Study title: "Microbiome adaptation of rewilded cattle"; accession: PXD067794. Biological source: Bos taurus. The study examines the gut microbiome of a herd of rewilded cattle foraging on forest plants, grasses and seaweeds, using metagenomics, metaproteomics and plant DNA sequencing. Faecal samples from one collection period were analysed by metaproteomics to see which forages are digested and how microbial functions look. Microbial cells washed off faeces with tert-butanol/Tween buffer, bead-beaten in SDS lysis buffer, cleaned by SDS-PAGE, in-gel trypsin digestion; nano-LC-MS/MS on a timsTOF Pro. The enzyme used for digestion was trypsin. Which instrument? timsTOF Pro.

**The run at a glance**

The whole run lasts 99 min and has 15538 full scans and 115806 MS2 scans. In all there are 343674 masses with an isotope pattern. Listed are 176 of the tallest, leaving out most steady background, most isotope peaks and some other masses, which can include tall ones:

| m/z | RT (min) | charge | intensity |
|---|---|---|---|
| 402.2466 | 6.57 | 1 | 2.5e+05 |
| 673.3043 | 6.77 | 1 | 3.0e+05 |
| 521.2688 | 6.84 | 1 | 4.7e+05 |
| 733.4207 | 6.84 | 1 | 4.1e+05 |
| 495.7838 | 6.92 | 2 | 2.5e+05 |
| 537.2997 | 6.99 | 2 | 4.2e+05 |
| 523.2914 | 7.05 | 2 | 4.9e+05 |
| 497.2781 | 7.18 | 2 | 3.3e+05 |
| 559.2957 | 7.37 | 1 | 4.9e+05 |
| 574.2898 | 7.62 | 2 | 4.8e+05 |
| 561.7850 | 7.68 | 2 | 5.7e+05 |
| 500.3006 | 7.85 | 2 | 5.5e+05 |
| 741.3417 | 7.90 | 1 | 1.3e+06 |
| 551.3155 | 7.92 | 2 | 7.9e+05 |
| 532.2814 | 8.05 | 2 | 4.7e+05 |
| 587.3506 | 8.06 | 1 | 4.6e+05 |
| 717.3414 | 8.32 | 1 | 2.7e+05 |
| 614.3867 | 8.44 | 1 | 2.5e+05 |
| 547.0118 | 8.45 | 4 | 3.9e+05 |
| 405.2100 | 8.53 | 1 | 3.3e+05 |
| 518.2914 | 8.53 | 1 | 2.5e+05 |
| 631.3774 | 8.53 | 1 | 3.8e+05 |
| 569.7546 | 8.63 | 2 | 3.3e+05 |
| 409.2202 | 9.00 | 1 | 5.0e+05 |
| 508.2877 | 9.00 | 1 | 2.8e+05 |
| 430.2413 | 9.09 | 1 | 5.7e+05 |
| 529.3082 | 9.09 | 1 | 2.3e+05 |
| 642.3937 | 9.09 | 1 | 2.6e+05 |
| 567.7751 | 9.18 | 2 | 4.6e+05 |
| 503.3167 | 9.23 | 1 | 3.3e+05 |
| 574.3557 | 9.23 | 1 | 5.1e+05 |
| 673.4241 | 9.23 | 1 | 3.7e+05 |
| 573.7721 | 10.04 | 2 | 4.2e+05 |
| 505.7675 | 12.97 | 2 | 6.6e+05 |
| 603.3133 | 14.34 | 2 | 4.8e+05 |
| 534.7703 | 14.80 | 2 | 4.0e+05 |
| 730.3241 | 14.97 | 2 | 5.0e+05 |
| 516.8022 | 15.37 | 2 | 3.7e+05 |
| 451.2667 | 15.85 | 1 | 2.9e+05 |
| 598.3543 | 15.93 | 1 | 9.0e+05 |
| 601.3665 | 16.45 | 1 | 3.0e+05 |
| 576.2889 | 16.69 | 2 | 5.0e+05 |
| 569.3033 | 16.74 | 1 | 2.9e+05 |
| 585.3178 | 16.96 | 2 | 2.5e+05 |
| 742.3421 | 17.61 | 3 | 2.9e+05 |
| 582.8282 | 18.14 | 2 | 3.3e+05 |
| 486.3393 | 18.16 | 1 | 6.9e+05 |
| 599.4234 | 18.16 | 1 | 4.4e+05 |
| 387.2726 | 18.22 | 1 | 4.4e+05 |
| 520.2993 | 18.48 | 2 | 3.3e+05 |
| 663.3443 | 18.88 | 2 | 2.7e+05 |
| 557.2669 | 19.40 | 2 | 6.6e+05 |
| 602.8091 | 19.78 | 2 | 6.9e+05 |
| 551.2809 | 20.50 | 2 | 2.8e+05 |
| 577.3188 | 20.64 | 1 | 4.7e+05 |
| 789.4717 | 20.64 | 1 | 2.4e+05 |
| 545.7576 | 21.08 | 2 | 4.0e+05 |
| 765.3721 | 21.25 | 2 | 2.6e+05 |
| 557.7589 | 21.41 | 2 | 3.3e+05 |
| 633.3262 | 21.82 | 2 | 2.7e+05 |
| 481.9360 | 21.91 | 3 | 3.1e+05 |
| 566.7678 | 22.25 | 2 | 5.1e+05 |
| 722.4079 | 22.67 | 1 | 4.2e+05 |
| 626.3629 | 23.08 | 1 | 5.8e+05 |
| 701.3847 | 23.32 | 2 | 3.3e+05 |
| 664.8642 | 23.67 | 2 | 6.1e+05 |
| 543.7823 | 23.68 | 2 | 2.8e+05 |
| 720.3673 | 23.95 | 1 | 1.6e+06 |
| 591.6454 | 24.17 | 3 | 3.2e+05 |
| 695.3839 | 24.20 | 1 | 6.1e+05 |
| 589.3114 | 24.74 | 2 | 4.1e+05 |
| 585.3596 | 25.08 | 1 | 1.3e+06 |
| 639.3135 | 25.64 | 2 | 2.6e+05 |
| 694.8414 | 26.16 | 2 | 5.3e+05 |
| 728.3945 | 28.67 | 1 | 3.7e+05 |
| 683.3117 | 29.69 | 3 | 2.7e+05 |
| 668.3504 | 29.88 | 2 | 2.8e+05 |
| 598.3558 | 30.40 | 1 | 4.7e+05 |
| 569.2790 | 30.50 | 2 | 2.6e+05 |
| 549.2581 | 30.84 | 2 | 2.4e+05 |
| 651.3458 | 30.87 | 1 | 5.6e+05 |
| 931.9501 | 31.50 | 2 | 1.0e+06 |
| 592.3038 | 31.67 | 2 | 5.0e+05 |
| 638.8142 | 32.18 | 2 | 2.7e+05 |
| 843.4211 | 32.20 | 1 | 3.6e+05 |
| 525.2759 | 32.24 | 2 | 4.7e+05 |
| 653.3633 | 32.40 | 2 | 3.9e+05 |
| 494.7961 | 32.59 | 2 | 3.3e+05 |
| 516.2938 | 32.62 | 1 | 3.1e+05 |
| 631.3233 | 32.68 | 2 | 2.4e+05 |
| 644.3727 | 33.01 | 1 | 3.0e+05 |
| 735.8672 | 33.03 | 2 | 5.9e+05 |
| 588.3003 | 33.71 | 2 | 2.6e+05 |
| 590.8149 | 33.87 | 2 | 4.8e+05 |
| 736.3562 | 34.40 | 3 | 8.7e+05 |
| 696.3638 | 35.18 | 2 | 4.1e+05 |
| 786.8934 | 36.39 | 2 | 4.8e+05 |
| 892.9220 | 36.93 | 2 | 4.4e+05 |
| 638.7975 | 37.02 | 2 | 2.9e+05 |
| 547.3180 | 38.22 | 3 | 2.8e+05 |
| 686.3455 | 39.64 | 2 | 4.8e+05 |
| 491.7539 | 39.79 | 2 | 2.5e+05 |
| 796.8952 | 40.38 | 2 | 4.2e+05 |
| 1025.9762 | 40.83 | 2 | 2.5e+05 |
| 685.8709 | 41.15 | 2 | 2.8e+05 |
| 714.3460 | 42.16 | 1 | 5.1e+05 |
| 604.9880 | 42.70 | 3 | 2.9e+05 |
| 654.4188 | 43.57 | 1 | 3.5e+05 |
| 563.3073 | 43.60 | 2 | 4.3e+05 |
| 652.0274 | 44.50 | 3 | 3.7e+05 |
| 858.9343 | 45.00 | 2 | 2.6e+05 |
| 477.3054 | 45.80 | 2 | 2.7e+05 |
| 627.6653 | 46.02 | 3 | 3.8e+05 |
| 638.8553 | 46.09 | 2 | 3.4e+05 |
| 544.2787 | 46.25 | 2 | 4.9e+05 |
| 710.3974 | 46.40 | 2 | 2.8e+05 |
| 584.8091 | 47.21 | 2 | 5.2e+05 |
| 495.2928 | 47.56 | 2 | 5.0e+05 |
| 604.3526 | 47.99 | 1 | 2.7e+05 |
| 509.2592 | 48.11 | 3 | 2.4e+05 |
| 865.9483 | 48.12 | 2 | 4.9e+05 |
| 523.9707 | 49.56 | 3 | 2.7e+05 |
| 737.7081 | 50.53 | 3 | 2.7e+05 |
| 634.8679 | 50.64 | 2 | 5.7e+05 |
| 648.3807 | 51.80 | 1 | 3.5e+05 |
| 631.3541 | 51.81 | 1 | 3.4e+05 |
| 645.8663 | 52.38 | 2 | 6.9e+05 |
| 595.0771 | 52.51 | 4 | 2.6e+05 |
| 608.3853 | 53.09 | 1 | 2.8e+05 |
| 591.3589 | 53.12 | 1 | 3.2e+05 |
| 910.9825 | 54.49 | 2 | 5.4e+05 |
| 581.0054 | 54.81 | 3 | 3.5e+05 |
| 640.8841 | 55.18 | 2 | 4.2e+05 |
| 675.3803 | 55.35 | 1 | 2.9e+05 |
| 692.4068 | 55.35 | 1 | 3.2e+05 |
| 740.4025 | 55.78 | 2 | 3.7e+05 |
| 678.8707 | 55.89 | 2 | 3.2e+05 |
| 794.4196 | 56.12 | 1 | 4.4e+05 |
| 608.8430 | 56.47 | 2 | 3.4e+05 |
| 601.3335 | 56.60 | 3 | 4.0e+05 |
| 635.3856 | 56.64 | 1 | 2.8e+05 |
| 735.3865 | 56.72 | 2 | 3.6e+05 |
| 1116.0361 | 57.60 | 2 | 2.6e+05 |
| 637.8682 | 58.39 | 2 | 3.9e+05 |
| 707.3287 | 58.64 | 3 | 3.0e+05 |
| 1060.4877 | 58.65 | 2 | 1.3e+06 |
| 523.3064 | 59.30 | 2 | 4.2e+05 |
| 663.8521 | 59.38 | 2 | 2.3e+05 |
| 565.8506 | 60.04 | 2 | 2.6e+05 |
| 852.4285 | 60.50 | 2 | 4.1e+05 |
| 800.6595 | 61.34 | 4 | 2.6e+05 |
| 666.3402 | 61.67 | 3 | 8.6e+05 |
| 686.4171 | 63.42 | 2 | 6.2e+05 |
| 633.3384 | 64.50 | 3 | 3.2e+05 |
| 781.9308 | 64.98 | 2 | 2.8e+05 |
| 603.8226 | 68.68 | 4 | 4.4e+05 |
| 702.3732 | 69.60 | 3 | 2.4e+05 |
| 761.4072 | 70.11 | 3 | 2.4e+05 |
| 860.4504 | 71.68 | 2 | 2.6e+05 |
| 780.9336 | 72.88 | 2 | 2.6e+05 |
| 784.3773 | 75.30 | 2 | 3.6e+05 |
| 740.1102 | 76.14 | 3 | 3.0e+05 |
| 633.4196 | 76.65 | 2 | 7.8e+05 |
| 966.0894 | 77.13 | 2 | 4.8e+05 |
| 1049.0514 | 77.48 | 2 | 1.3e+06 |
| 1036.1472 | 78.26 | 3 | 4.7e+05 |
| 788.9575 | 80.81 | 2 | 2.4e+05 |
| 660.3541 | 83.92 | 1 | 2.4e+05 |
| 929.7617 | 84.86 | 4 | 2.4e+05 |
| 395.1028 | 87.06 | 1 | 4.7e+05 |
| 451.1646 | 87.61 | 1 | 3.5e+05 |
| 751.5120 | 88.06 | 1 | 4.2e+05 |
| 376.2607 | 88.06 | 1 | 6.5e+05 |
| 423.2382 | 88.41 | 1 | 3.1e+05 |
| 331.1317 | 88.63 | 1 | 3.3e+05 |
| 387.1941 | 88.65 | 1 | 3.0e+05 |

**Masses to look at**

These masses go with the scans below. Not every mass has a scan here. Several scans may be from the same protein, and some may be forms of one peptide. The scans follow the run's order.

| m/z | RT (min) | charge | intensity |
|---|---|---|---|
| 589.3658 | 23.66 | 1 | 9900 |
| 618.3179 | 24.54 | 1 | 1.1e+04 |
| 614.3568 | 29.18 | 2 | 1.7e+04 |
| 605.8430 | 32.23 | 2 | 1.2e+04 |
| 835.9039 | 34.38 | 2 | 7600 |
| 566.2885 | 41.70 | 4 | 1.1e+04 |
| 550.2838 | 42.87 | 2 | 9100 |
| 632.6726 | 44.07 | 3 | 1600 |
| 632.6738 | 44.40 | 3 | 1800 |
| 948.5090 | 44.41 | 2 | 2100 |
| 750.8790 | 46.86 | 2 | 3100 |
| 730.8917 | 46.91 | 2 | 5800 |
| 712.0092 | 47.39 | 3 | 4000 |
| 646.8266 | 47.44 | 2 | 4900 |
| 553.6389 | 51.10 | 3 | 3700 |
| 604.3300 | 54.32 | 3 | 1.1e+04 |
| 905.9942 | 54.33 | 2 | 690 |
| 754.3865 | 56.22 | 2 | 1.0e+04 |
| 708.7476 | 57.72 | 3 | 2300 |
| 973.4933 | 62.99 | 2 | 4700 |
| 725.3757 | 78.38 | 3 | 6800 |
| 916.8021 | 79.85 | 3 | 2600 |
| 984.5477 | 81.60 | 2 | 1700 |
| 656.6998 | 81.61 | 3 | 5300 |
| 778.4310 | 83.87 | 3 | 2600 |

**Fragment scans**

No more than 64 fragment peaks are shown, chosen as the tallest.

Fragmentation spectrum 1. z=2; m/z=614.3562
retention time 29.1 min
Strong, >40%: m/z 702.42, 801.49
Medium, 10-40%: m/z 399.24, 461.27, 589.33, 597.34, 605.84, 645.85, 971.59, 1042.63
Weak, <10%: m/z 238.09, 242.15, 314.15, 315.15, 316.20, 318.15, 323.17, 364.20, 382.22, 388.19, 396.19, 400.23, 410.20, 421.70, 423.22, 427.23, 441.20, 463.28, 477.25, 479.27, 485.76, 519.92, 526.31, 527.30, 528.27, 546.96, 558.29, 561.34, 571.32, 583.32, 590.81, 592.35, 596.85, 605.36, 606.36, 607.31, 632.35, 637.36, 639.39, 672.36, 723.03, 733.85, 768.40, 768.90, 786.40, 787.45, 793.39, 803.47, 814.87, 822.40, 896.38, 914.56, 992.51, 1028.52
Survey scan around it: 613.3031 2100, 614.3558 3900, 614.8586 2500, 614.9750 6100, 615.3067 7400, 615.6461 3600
Matched peaks: 461.27 is y(4); 589.33 is y(5) +Q; 702.42 is y(6) +L; 801.49 is y(7) +V; 914.56 is y(8) +I; 971.59 is y(9) +G; 1042.63 is y(10) +A; 314.15 is b(4); 427.23 is b(5) +I; 526.31 is b(6) +V; 639.39 is b(7) +L; 571.32 is y(5)-H2O; 410.20 is b(5)-NH3; 399.24 is a(5); 605.84 is precursor-NH3^2+; 242.15 is int LQ
Sequence: GQAGIVLQNTVK (confidence 0.99)

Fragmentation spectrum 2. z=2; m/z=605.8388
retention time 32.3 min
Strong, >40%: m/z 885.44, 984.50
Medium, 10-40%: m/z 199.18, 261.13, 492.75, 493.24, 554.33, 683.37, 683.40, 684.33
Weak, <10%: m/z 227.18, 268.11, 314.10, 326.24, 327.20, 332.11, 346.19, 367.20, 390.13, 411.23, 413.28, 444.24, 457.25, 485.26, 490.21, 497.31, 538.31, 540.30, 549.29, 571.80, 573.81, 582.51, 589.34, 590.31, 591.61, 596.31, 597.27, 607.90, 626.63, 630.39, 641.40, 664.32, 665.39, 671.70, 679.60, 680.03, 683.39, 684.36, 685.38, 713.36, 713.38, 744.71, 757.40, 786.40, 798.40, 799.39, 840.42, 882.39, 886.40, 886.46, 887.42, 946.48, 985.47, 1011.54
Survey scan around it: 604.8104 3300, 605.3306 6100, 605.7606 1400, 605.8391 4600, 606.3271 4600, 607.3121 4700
Matched peaks: 683.37 is y(5); 798.40 is y(6) +D; 885.44 is y(7) +S; 984.50 is y(8) +V; 492.75 is y(8)^2+; 549.29 is y(9)^2+ +L; 227.18 is b(2) +IL; 326.24 is b(3) +V; 413.28 is b(4) +S; 540.30 is y(9)-H2O^2+; 199.18 is a(2)
Sequence: ILVSDTRNHR (confidence 0.95)

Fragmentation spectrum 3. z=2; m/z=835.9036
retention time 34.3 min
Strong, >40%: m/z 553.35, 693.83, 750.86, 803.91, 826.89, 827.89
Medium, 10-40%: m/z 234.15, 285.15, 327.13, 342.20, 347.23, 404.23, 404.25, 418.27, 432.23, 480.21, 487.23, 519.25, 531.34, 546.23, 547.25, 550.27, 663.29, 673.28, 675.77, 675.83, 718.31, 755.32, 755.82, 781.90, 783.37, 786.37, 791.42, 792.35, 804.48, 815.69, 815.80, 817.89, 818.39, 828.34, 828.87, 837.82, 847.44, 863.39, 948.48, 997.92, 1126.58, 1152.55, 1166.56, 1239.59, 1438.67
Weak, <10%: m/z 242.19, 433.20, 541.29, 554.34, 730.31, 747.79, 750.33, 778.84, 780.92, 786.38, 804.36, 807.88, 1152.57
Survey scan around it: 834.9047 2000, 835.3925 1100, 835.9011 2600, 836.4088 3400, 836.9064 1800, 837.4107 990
Matched peaks: 234.15 is y(2) +SK; 347.23 is y(3) +I; 418.27 is y(4) +A; 847.44 is y(9); 948.48 is y(10) +T; 1152.55 is y(12) +GM(+15.99); 1239.59 is y(13) +S; 693.83 is y(14)^2+ +F; 750.86 is y(15)^2+ +N; 786.37 is y(16)^2+ +A; 285.15 is b(3) +VAN; 432.23 is b(4) +F; 519.25 is b(5) +S; 863.39 is b(9)-H2O; 404.23 is a(4); 826.89 is precursor-H2O^2+
Sequence: VANFSGM(+15.99)TGSGDLAISK (confidence 0.99)

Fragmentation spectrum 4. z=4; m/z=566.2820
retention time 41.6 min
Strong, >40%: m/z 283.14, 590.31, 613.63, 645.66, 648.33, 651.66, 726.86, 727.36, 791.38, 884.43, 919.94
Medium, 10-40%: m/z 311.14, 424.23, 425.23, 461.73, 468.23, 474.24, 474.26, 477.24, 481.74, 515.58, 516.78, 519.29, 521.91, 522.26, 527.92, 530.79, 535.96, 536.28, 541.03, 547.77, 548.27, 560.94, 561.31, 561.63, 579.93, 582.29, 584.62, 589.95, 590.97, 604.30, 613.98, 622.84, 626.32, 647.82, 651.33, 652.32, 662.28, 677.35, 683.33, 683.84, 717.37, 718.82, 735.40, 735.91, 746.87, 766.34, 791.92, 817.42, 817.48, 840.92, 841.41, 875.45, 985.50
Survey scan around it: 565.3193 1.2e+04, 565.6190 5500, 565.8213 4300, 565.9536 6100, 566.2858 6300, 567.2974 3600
Matched peaks: 519.29 is y(4); 648.33 is y(5) +E; 516.78 is y(9)^2+; 590.31 is y(10)^2+ +F; 647.82 is y(11)^2+ +D; 683.33 is y(12)^2+ +A; 726.86 is y(13)^2+ +S; 791.38 is y(14)^2+ +E; 527.92 is y(14)^3+; 840.92 is y(15)^2+ +V; 560.94 is y(15)^3+; 884.43 is y(16)^2+ +S; 589.95 is y(16)^3+; 919.94 is y(17)^2+ +A; 613.63 is y(17)^3+; 651.33 is y(18)^3+ +L; 311.14 is b(2) +FY; 424.23 is b(3) +L; 582.29 is b(5) +AS; 283.14 is a(2); 651.66 is y(18)^3+ isotope; 727.36 is y(13)^2+ isotope
Sequence: FYLASVESADFKNAAEESRK (confidence 0.99)

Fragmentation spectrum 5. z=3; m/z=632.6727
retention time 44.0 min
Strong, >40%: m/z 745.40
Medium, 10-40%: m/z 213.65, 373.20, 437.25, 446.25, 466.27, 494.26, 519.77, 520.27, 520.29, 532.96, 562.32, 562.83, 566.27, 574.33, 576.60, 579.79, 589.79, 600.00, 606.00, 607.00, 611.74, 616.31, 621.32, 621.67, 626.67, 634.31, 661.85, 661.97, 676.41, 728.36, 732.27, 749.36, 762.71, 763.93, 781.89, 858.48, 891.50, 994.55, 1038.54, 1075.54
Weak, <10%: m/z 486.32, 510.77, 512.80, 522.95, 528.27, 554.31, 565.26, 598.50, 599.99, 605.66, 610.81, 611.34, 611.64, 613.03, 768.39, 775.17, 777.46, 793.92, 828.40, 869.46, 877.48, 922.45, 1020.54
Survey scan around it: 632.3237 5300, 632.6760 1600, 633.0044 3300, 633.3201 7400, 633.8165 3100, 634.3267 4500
Matched peaks: 574.33 is y(5); 745.40 is y(7) +NG; 373.20 is y(7)^2+; 858.48 is y(8) +I; 610.81 is y(11)^2+ +TNM(+15.99); 793.92 is y(14)^2+ +RPI; 466.27 is b(4); 676.41 is b(6) +PI; 777.46 is b(7) +T; 891.50 is b(8) +N; 446.25 is b(8)^2+; 1038.54 is b(9) +M(+15.99); 519.77 is b(9)^2+; 661.85 is b(12)^2+ +ING; 728.36 is y(7)-NH3; 494.26 is y(9)-H2O^2+; 437.25 is b(8)-H2O^2+; 1020.54 is b(9)-H2O; 510.77 is b(9)-H2O^2+; 611.34 is precursor-CH4SO^3+; 626.67 is precursor-H2O^3+; 520.27 is b(9)^2+ isotope
Sequence: (-17.03)-QVVRPITNM(+15.99)INGNTAIR (confidence 0.99)

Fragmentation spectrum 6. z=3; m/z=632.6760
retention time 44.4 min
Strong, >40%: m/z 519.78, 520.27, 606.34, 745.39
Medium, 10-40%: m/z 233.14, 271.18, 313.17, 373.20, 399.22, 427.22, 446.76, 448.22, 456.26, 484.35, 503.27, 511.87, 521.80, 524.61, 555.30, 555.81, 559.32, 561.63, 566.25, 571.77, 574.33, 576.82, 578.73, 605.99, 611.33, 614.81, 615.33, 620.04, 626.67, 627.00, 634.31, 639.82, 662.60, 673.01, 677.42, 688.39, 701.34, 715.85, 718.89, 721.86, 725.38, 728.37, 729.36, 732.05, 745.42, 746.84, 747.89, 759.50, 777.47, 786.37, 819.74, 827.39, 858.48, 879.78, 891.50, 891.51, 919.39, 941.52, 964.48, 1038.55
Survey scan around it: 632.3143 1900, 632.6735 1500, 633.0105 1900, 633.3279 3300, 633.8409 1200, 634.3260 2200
The same precursor as scan 5 and at about the same time. Recurring here: scan 5's b(7), b(8), b(9), b(9)^2+, y(5), y(7), y(7)^2+ and y(8).
Matched peaks: 574.33 is y(5); 745.39 is y(7) +NG; 373.20 is y(7)^2+; 858.48 is y(8) +I; 503.27 is y(9)^2+ +M(+15.99); 777.47 is b(7); 891.50 is b(8) +N; 1038.55 is b(9) +M(+15.99); 519.78 is b(9)^2+; 728.37 is y(7)-NH3; 941.52 is y(9)-CH4SO; 626.67 is precursor-H2O^3+; 627.00 is precursor-NH3^3+
Sequence: (-17.03)-QVVRPITNM(+15.99)INGNTAIR (confidence 0.90)

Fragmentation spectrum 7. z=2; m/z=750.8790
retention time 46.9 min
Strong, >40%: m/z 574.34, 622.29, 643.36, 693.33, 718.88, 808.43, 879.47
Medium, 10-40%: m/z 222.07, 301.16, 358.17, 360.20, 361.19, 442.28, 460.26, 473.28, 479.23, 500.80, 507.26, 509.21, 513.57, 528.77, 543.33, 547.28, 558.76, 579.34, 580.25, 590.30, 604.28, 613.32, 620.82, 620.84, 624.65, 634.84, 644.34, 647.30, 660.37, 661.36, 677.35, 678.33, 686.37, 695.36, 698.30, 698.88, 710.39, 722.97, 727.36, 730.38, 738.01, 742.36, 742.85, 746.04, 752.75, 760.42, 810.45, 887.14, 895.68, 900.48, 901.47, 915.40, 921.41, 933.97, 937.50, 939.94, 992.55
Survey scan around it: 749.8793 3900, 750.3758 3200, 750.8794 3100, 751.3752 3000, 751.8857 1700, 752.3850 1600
Matched peaks: 360.20 is y(3) +GQR; 473.28 is y(4) +L; 574.34 is y(5) +T; 661.36 is y(6) +S; 808.43 is y(7) +F; 879.47 is y(8) +A; 992.55 is y(9) +L; 620.82 is y(11)^2+ +M(+15.99)T; 509.21 is b(4); 622.29 is b(5) +L; 693.33 is b(6) +A; 643.36 is y(6)-H2O; 644.34 is y(6)-NH3; 604.28 is b(5)-H2O; 718.88 is precursor-CH4SO^2+; 742.36 is precursor-NH3^2+
Sequence: LM(+15.99)M(+15.99)TLAFSTLGQR (confidence 0.99)

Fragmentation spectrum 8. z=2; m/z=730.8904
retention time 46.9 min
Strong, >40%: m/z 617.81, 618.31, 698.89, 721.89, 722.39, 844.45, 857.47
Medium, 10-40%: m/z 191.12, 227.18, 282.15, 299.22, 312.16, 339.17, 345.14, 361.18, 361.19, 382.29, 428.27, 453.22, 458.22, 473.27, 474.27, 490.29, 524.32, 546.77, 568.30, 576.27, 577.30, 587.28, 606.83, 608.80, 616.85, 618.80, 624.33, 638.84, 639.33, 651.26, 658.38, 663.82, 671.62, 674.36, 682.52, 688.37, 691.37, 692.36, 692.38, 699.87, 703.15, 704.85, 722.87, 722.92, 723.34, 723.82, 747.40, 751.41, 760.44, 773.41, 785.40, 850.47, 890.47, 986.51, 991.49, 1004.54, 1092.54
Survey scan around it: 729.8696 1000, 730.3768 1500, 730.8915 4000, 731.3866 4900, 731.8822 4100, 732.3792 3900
Matched peaks: -
Sequence: unassigned

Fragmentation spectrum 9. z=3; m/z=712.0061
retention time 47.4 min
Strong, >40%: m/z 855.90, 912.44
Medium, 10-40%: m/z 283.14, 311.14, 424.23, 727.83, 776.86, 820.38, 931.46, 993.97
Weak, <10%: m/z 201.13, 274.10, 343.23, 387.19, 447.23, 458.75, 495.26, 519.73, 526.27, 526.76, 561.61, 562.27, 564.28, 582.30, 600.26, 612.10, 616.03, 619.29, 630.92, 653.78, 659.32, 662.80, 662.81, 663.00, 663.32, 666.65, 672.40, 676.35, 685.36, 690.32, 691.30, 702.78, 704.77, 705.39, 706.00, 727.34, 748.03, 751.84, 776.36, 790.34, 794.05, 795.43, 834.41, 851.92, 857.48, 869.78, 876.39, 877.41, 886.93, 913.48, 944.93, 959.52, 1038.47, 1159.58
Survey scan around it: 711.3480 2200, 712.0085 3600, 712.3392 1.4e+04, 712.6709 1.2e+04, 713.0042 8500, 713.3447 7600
Relative to scan 4, this peptide measures about 128.10 Da lighter. Shared peaks include scan 4's b(2), b(3) and b(5). Shifted by that mass, divided by the ion's charge: that scan's y(12)^2+ to 619.29 (y(11)^2+ here), y(13)^2+ to 662.81 (y(12)^2+ here), y(14)^2+ to 727.34 (y(13)^2+ here), y(15)^2+ to 776.86 (y(14)^2+ here), y(16)^2+ to 820.38 (y(15)^2+ here).
Matched peaks: 776.36 is y(7); 619.29 is y(11)^2+; 662.81 is y(12)^2+ +S; 727.34 is y(13)^2+ +E; 776.86 is y(14)^2+ +V; 820.38 is y(15)^2+ +S; 855.90 is y(16)^2+ +A; 912.44 is y(17)^2+ +L; 993.97 is y(18)^2+ +Y; 311.14 is b(2) +FY; 424.23 is b(3) +L; 495.26 is b(4) +A; 582.30 is b(5) +S; 564.28 is b(5)-H2O; 283.14 is a(2); 706.00 is precursor-H2O^3+; 274.10 is int SAD; 387.19 is int ASVE; 663.32 is y(12)^2+ isotope
Sequence: FYLASVESADFKNAAEESR (confidence 0.99)

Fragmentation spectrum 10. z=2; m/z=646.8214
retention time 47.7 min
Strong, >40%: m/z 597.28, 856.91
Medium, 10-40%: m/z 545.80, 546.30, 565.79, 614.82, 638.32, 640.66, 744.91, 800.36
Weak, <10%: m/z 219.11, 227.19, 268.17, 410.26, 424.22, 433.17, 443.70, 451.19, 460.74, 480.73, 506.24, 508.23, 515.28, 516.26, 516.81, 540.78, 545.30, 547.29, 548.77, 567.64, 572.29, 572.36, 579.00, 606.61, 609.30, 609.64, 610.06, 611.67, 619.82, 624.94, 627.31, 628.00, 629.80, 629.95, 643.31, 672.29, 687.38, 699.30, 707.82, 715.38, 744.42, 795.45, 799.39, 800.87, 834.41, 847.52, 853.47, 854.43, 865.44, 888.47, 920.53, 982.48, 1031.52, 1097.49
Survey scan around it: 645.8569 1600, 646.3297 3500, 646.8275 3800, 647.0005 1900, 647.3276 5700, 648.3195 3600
Matched peaks: 572.36 is y(5); 687.38 is y(6) +D; 834.41 is y(7) +M(+15.99); 548.77 is y(9)^2+ +DF; 597.28 is y(10)^2+ +P; 614.82 is precursor-CH4SO^2+; 638.32 is precursor-NH3^2+
Sequence: VPDFM(+15.99)DVIGQR (confidence 0.95)

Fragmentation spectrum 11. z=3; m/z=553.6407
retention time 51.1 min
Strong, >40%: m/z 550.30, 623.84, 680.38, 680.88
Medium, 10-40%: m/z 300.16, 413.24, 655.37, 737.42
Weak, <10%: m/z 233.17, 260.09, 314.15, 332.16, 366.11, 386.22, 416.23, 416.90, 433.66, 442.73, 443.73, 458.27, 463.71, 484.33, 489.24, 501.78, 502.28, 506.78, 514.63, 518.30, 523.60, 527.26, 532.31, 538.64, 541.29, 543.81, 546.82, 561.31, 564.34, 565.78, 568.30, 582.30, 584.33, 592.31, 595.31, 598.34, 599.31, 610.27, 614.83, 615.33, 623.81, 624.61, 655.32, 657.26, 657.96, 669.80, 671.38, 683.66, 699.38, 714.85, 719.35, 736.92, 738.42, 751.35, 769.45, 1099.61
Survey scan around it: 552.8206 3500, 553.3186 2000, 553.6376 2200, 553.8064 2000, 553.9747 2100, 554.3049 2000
Matched peaks: 518.30 is y(4); 655.37 is y(5) +H; 458.27 is y(7)^2+ +FI; 501.78 is y(8)^2+ +S; 1099.61 is y(9) +P; 550.30 is y(9)^2+; 623.84 is y(10)^2+ +F; 680.38 is y(11)^2+ +L; 736.92 is y(12)^2+ +L; 300.16 is b(3) +DAL; 413.24 is b(4) +L; 614.83 is b(11)^2+; 541.29 is y(9)-H2O^2+; 615.33 is y(10)-NH3^2+; 671.38 is y(11)-H2O^2+; 314.15 is int FPS-H2O; 332.16 is int FPS; 582.30 is int PSFIH; 502.28 is y(8)^2+ isotope; 680.88 is y(11)^2+ isotope; 737.42 is y(12)^2+ isotope
Sequence: DALLFPSFIHSQKR (confidence 0.99)

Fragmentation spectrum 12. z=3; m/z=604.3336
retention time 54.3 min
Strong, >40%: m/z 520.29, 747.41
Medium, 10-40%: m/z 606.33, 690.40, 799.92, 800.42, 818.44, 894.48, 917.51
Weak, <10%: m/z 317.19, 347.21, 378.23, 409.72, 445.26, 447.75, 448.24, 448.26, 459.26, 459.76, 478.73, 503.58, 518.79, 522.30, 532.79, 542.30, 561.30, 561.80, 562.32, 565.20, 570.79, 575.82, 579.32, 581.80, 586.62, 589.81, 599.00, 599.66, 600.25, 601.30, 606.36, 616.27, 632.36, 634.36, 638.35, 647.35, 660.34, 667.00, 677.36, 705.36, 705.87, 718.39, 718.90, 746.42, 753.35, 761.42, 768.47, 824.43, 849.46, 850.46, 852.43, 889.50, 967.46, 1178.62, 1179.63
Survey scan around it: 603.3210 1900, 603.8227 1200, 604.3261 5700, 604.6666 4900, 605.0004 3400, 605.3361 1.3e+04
Matched peaks: 520.29 is y(4); 690.40 is y(6) +GI; 747.41 is y(7) +G; 894.48 is y(8) +F; 447.75 is y(8)^2+; 718.39 is y(13)^2+; 799.92 is y(14)^2+ +Y; 849.46 is y(15)^2+ +V; 317.19 is b(5)^2+; 761.42 is b(6) +Q; 818.44 is b(7) +G; 409.72 is b(7)^2+; 917.51 is b(8) +V; 459.26 is b(8)^2+; 532.79 is b(9)^2+ +F; 561.30 is b(10)^2+ +G; 1178.62 is b(11) +G; 589.81 is b(11)^2+; 800.42 is b(7)-H2O; 561.80 is b(10)^2+ isotope; 1179.63 is b(11) isotope
Sequence: LVYKEQGVFGGIPTFR (confidence 0.99)

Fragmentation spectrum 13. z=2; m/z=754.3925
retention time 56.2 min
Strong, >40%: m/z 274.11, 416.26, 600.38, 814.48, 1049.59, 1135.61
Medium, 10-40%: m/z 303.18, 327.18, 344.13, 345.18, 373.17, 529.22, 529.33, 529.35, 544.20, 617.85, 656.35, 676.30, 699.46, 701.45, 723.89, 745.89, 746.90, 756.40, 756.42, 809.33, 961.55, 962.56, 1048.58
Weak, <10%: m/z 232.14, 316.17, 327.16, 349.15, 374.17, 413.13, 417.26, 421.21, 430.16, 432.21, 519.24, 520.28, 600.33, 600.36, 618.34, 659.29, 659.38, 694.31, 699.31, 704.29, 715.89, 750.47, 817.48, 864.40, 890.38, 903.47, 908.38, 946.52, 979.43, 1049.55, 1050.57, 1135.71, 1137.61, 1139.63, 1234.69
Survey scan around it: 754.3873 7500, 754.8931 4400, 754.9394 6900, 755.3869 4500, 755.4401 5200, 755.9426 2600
Matched peaks: 232.14 is y(2) +GR; 303.18 is y(3) +A; 416.26 is y(4) +I; 529.35 is y(5) +I; 600.38 is y(6) +A; 699.46 is y(7) +V; 814.48 is y(8) +D; 961.55 is y(9) +F; 1048.58 is y(10) +S; 1135.61 is y(11) +S; 1234.69 is y(12) +V; 617.85 is y(12)^2+; 274.11 is b(3) +SGE; 373.17 is b(4) +V; 694.31 is b(7) +SSF; 809.33 is b(8) +D; 908.38 is b(9) +V; 979.43 is b(10) +A; 529.22 is b(6)-H2O; 676.30 is b(7)-H2O; 890.38 is b(9)-H2O; 345.18 is a(4); 745.89 is precursor-NH3^2+; 421.21 is int VSSF
Sequence: SGEVSSFDVAIIAGR (confidence 0.99)

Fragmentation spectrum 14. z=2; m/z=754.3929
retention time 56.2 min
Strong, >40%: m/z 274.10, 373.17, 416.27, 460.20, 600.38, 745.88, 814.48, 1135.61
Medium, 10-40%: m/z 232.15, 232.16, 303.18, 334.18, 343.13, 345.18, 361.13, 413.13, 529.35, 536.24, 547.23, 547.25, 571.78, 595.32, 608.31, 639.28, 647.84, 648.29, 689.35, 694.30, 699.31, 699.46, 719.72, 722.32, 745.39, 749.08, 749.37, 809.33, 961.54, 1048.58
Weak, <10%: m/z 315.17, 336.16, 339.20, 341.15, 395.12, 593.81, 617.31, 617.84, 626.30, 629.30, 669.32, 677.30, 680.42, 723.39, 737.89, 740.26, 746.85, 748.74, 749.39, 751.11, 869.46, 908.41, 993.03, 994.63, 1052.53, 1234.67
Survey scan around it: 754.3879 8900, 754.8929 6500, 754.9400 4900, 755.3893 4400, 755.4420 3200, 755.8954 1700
Same precursor as scan 13 and at about the same time. Shared peaks include that scan's y(6), y(7), y(8), y(9), y(10), y(11), y(12) and y(12)^2+.
Matched peaks: 303.18 is y(3) +AGR; 416.27 is y(4) +I; 529.35 is y(5) +I; 600.38 is y(6) +A; 699.46 is y(7) +V; 814.48 is y(8) +D; 961.54 is y(9) +F; 1048.58 is y(10) +S; 1135.61 is y(11) +S; 1234.67 is y(12) +V; 617.84 is y(12)^2+; 274.10 is b(3) +SGE; 373.17 is b(4) +V; 460.20 is b(5) +S; 547.23 is b(6) +S; 694.30 is b(7) +F; 809.33 is b(8) +D; 908.41 is b(9) +V; 345.18 is a(4); 745.39 is precursor-H2O^2+; 745.88 is precursor-NH3^2+
Sequence: SGEVSSFDVAIIAGR (confidence 0.99)

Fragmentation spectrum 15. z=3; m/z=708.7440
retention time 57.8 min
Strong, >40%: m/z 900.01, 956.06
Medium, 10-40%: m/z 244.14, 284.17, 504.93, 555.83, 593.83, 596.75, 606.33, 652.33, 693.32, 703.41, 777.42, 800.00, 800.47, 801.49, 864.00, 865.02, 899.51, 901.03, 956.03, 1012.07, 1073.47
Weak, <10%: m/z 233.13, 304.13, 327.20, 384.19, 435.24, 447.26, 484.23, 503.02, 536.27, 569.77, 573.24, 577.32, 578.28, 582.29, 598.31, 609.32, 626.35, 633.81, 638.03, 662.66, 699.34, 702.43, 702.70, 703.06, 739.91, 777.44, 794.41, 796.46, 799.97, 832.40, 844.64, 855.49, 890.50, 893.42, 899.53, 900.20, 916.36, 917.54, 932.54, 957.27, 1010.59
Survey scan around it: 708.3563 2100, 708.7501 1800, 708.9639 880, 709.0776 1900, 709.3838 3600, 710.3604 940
Matched peaks: 801.49 is y(7); 864.00 is y(16)^2+; 899.51 is y(17)^2+ +A; 956.06 is y(18)^2+ +I; 327.20 is b(3) +NVI; 577.32 is b(11)^2+; 855.49 is y(16)-NH3^2+; 900.01 is y(17)^2+ isotope
Sequence: NVIAETIRGQAGIVLQNTVK (confidence 0.90)

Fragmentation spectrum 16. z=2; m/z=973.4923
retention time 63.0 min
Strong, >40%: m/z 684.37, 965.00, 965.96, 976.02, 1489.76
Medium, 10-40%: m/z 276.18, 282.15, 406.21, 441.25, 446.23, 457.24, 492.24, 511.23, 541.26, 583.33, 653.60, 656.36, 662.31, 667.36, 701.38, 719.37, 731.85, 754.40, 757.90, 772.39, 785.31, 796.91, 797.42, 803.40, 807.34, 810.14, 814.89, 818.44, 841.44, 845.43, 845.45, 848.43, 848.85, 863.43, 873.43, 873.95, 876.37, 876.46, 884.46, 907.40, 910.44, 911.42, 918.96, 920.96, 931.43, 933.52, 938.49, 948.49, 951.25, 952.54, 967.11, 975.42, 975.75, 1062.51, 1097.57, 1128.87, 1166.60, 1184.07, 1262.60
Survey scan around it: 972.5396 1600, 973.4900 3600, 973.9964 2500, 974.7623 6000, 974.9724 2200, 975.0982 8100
Matched peaks: 492.24 is y(4); 719.37 is y(6) +NL; 1062.51 is y(9) +DDI; 1262.60 is y(11) +SI; 1489.76 is y(14) +GGL; 845.43 is y(16)^2+ +SL; 457.24 is b(6); 684.37 is b(9) +GGL; 965.00 is precursor-NH3^2+
Sequence: GAGASLGGLSIDDINLSETR (confidence 0.90)

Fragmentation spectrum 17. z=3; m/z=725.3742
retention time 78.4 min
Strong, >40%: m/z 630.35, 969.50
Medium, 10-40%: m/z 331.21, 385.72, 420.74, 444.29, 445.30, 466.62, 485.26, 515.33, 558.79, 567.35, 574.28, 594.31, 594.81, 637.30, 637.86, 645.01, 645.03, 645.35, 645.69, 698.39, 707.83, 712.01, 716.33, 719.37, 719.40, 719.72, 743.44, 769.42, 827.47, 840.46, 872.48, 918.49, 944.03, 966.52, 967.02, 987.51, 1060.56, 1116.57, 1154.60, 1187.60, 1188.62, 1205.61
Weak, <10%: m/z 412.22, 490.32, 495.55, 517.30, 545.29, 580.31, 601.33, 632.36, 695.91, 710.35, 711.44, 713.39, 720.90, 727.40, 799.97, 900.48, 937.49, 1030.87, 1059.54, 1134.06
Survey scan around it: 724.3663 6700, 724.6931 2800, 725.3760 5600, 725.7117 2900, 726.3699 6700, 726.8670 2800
Matched peaks: 840.46 is y(7); 420.74 is y(7)^2+; 987.51 is y(8) +F; 1205.61 is y(10) +M(+15.99)A; 969.50 is b(9); 485.26 is b(9)^2+; 1116.57 is b(10) +M(+15.99); 558.79 is b(10)^2+; 1187.60 is b(11) +A; 594.31 is b(11)^2+; 412.22 is y(7)-NH3^2+; 594.81 is y(10)-NH3^2+; 719.37 is precursor-H2O^3+; 719.72 is precursor-NH3^3+
Sequence: VPVSAWKNSM(+15.99)AFRFGHPAR (confidence 0.60)

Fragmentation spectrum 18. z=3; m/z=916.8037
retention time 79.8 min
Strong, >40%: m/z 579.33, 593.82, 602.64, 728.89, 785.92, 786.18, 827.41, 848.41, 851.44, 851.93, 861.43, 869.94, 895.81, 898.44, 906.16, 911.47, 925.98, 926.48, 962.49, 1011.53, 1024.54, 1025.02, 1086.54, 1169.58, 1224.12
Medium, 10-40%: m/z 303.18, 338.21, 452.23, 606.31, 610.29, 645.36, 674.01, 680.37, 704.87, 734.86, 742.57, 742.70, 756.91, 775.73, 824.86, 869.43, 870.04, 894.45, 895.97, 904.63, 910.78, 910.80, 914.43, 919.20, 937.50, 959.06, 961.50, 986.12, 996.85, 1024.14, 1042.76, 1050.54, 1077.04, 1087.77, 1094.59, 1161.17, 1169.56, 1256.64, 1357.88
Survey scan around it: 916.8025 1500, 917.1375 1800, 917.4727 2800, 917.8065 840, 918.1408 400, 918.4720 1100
Matched peaks: 303.18 is y(3) +GAR; 579.33 is y(5) +YL; 680.37 is y(6) +T; 827.41 is y(7) +M(+15.99); 898.44 is y(8) +A; 1011.53 is y(9) +L; 1169.58 is y(11) +SA; 1256.64 is y(12) +S; 728.89 is y(14)^2+ +SI; 894.45 is y(17)^2+ +SPF; 1024.54 is y(19)^2+ +FL; 848.41 is b(7); 961.50 is b(8) +L; 869.43 is b(16)^2+; 925.98 is b(17)^2+ +L; 1077.04 is b(20)-NH3^2+; 910.80 is precursor-H2O^3+; 869.94 is b(16)^2+ isotope; 926.48 is b(17)^2+ isotope
Sequence: SEKENIFLSPFSISSALAM(+15.99)TYLGAR (confidence 0.99)

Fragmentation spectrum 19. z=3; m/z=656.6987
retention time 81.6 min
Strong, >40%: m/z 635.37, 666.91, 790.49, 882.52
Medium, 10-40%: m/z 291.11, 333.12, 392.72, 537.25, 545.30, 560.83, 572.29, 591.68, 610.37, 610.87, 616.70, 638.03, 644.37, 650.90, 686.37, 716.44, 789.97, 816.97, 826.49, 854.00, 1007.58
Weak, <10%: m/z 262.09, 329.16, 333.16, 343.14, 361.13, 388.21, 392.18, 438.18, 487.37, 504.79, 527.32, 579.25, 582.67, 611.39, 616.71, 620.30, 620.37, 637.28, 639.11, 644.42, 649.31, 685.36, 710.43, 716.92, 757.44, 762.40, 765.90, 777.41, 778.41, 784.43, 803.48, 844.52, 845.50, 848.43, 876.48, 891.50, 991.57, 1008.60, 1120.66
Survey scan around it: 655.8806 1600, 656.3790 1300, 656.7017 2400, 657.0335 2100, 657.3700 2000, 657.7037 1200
Matched peaks: 487.37 is y(4); 844.52 is y(7) +DEL; 1007.58 is y(8) +Y; 1120.66 is y(9) +L; 560.83 is y(9)^2+; 610.37 is y(10)^2+ +V; 666.91 is y(11)^2+ +L; 716.44 is y(12)^2+ +V; 789.97 is y(13)^2+ +F; 854.00 is y(15)^2+ +GA; 882.52 is y(16)^2+ +G; 262.09 is b(3) +GM(+15.99)G; 848.43 is b(9); 826.49 is y(7)-H2O; 816.97 is y(14)-NH3^2+; 845.50 is y(15)-NH3^2+; 685.36 is b(8)-CH4SO; 635.37 is precursor-CH4SO^3+; 333.12 is int M(+15.99)GGA; 333.16 is int GGAF; 610.87 is y(10)^2+ isotope
Sequence: GM(+15.99)GGAFVLVLYDELKKVI (confidence 0.99)

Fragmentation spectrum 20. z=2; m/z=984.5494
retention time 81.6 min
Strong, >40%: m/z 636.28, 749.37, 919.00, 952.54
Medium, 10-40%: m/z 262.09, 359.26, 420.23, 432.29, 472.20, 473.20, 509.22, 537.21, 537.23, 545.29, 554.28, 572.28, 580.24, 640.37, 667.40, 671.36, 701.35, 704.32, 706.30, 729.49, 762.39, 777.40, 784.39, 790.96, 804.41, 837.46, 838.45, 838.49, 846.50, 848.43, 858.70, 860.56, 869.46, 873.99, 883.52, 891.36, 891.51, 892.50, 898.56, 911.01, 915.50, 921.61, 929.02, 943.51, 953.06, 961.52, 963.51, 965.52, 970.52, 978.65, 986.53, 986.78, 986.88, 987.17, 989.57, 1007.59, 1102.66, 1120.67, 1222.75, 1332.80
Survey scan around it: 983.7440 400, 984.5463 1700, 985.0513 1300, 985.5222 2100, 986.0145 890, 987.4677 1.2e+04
The same neutral mass as scan 19, at another charge and at about the same time. Recurring here: scan 19's b(3), b(9), y(8) and y(9).
Matched peaks: 359.26 is y(3) +KVI; 729.49 is y(6) +ELK; 1007.59 is y(8) +YD; 1120.67 is y(9) +L; 1332.80 is y(11) +LV; 262.09 is b(3) +GM(+15.99)G; 537.21 is b(6) +GAF; 636.28 is b(7) +V; 749.37 is b(8) +L; 848.43 is b(9) +V; 961.52 is b(10) +L; 869.46 is b(16)^2+; 919.00 is b(17)^2+ +V; 989.57 is y(8)-H2O; 1102.66 is y(9)-H2O; 873.99 is y(16)-NH3^2+; 572.28 is b(7)-CH4SO; 943.51 is b(10)-H2O; 509.22 is a(6); 952.54 is precursor-CH4SO^2+
Sequence: GM(+15.99)GGAFVLVLYDELKKVI (confidence 0.99)

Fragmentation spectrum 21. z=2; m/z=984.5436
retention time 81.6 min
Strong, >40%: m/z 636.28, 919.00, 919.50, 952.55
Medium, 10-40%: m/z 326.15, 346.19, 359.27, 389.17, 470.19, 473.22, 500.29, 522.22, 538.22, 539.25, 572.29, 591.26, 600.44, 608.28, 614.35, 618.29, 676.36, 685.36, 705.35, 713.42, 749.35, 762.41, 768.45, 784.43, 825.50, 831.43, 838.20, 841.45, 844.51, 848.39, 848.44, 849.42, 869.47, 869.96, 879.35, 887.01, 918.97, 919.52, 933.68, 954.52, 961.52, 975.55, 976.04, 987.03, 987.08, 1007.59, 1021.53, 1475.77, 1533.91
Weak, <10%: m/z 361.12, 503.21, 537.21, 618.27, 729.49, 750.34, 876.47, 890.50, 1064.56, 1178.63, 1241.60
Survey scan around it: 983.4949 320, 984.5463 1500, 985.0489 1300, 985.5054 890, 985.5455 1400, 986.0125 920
Same neutral mass as scan 19, in a different charge state and at about the same time. Recurring here: scan 19's b(9), y(7) and y(8).
Matched peaks: 359.27 is y(3) +KVI; 600.44 is y(5) +LK; 729.49 is y(6) +E; 844.51 is y(7) +D; 1007.59 is y(8) +Y; 825.50 is y(14)^2+; 537.21 is b(6); 636.28 is b(7) +V; 848.44 is b(9) +LV; 961.52 is b(10) +L; 869.47 is b(16)^2+; 919.00 is b(17)^2+ +V; 326.15 is b(5)-CH4SO; 618.27 is b(7)-H2O; 685.36 is b(8)-CH4SO; 952.55 is precursor-CH4SO^2+; 975.55 is precursor-H2O^2+; 976.04 is precursor-NH3^2+; 919.50 is b(17)^2+ isotope
Sequence: GM(+15.99)GGAFVLVLYDELKKVI (confidence 0.99)

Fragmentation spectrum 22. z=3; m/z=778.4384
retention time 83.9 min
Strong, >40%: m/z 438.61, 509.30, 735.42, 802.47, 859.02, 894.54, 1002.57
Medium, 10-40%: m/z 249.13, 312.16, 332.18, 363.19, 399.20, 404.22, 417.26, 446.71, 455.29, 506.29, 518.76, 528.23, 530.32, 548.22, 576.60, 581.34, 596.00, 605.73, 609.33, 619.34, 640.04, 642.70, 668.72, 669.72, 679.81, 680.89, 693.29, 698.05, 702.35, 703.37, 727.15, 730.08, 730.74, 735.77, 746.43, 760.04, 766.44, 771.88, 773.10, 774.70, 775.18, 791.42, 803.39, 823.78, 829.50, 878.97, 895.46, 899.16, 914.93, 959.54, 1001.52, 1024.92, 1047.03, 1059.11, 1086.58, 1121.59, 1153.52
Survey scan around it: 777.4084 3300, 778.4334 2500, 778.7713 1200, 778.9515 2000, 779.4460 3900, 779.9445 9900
Matched peaks: 802.47 is y(13)^2+; 859.02 is y(14)^2+ +I; 894.54 is y(15)^2+ +A; 1002.57 is y(17)^2+ +SE; 668.72 is y(17)^3+; 1059.11 is y(18)^2+ +L; 735.42 is y(19)^3+ +S; 895.46 is b(16)^2+; 312.16 is b(3)-H2O; 528.23 is b(5)-H2O
Sequence: (+42.01)-SSLSEAIIHLAIDLFHQIRK (confidence 0.90)

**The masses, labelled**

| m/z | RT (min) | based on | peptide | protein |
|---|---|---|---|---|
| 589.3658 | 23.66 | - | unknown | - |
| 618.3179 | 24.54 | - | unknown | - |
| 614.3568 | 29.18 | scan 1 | GQAGIVLQNTVK | BCL2L15 |
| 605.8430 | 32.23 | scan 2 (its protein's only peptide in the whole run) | ILVSDTRNHR | TRIM71 (rests on one peptide) |
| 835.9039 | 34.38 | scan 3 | VANFSGM(+15.99)TGSGDLAISK | Serpin B4 (F1MN78) |
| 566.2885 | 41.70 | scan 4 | FYLASVESADFKNAAEESRK | Serpin B4 (F1MN78) |
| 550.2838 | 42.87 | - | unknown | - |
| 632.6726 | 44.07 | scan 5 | (-17.03)-QVVRPITNM(+15.99)INGNTAIR | BCL2L15 |
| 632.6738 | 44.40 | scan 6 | (-17.03)-QVVRPITNM(+15.99)INGNTAIR | BCL2L15 |
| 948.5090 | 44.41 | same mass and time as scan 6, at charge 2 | (-17.03)-QVVRPITNM(+15.99)INGNTAIR | BCL2L15 |
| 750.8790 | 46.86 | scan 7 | LM(+15.99)M(+15.99)TLAFSTLGQR | SCARB1 |
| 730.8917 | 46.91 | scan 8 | unknown | - |
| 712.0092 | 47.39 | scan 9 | FYLASVESADFKNAAEESR | Serpin B4 (F1MN78) |
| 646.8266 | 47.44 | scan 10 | VPDFM(+15.99)DVIGQR | MEP1B |
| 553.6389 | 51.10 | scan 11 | DALLFPSFIHSQKR | CAT |
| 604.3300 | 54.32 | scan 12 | LVYKEQGVFGGIPTFR | SCARB1 |
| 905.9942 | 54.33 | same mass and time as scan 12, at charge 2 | LVYKEQGVFGGIPTFR | SCARB1 |
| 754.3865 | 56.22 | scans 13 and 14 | SGEVSSFDVAIIAGR | BCL2L15 |
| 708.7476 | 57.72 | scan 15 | NVIAETIRGQAGIVLQNTVK | BCL2L15 |
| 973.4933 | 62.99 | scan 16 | GAGASLGGLSIDDINLSETR | MEP1B |
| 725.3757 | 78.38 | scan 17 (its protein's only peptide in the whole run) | VPVSAWKNSM(+15.99)AFRFGHPAR (uncertain) | KCTD10, if the peptide is right (rests on one peptide) |
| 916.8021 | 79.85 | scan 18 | SEKENIFLSPFSISSALAM(+15.99)TYLGAR | Serpin B4 (F1MN78) |
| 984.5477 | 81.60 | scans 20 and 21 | GM(+15.99)GGAFVLVLYDELKKVI | SLC25A6 |
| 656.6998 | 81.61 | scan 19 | GM(+15.99)GGAFVLVLYDELKKVI | SLC25A6 |
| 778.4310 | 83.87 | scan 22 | (+42.01)-SSLSEAIIHLAIDLFHQIRK | Serpin B4 (F1MN78) |

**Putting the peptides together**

- Scans 1, 5, 6, 13, 14 and 15: 4 peptides of Bcl-2-like protein 15 (BCL2L15, Q0II48). These scans cover residues 41-55, 73-92 and 132-148 of its 162 residues.
- Scans 3, 4, 9, 18 and 22: 5 peptides of Serpin B4 (F1MN78). These scans cover residues 2-46, 126-145 and 312-328 of its 391 residues.
- Scans 7 and 12: 2 peptides of Scavenger receptor class B member 1 (SCARB1, O18824). These scans cover residues 157-169 and 285-300 of its 509 residues.
- Scans 10 and 16: 2 peptides of Meprin A subunit (MEP1B, E1B7B4). These scans cover residues 228-238 and 407-426 of its 700 residues.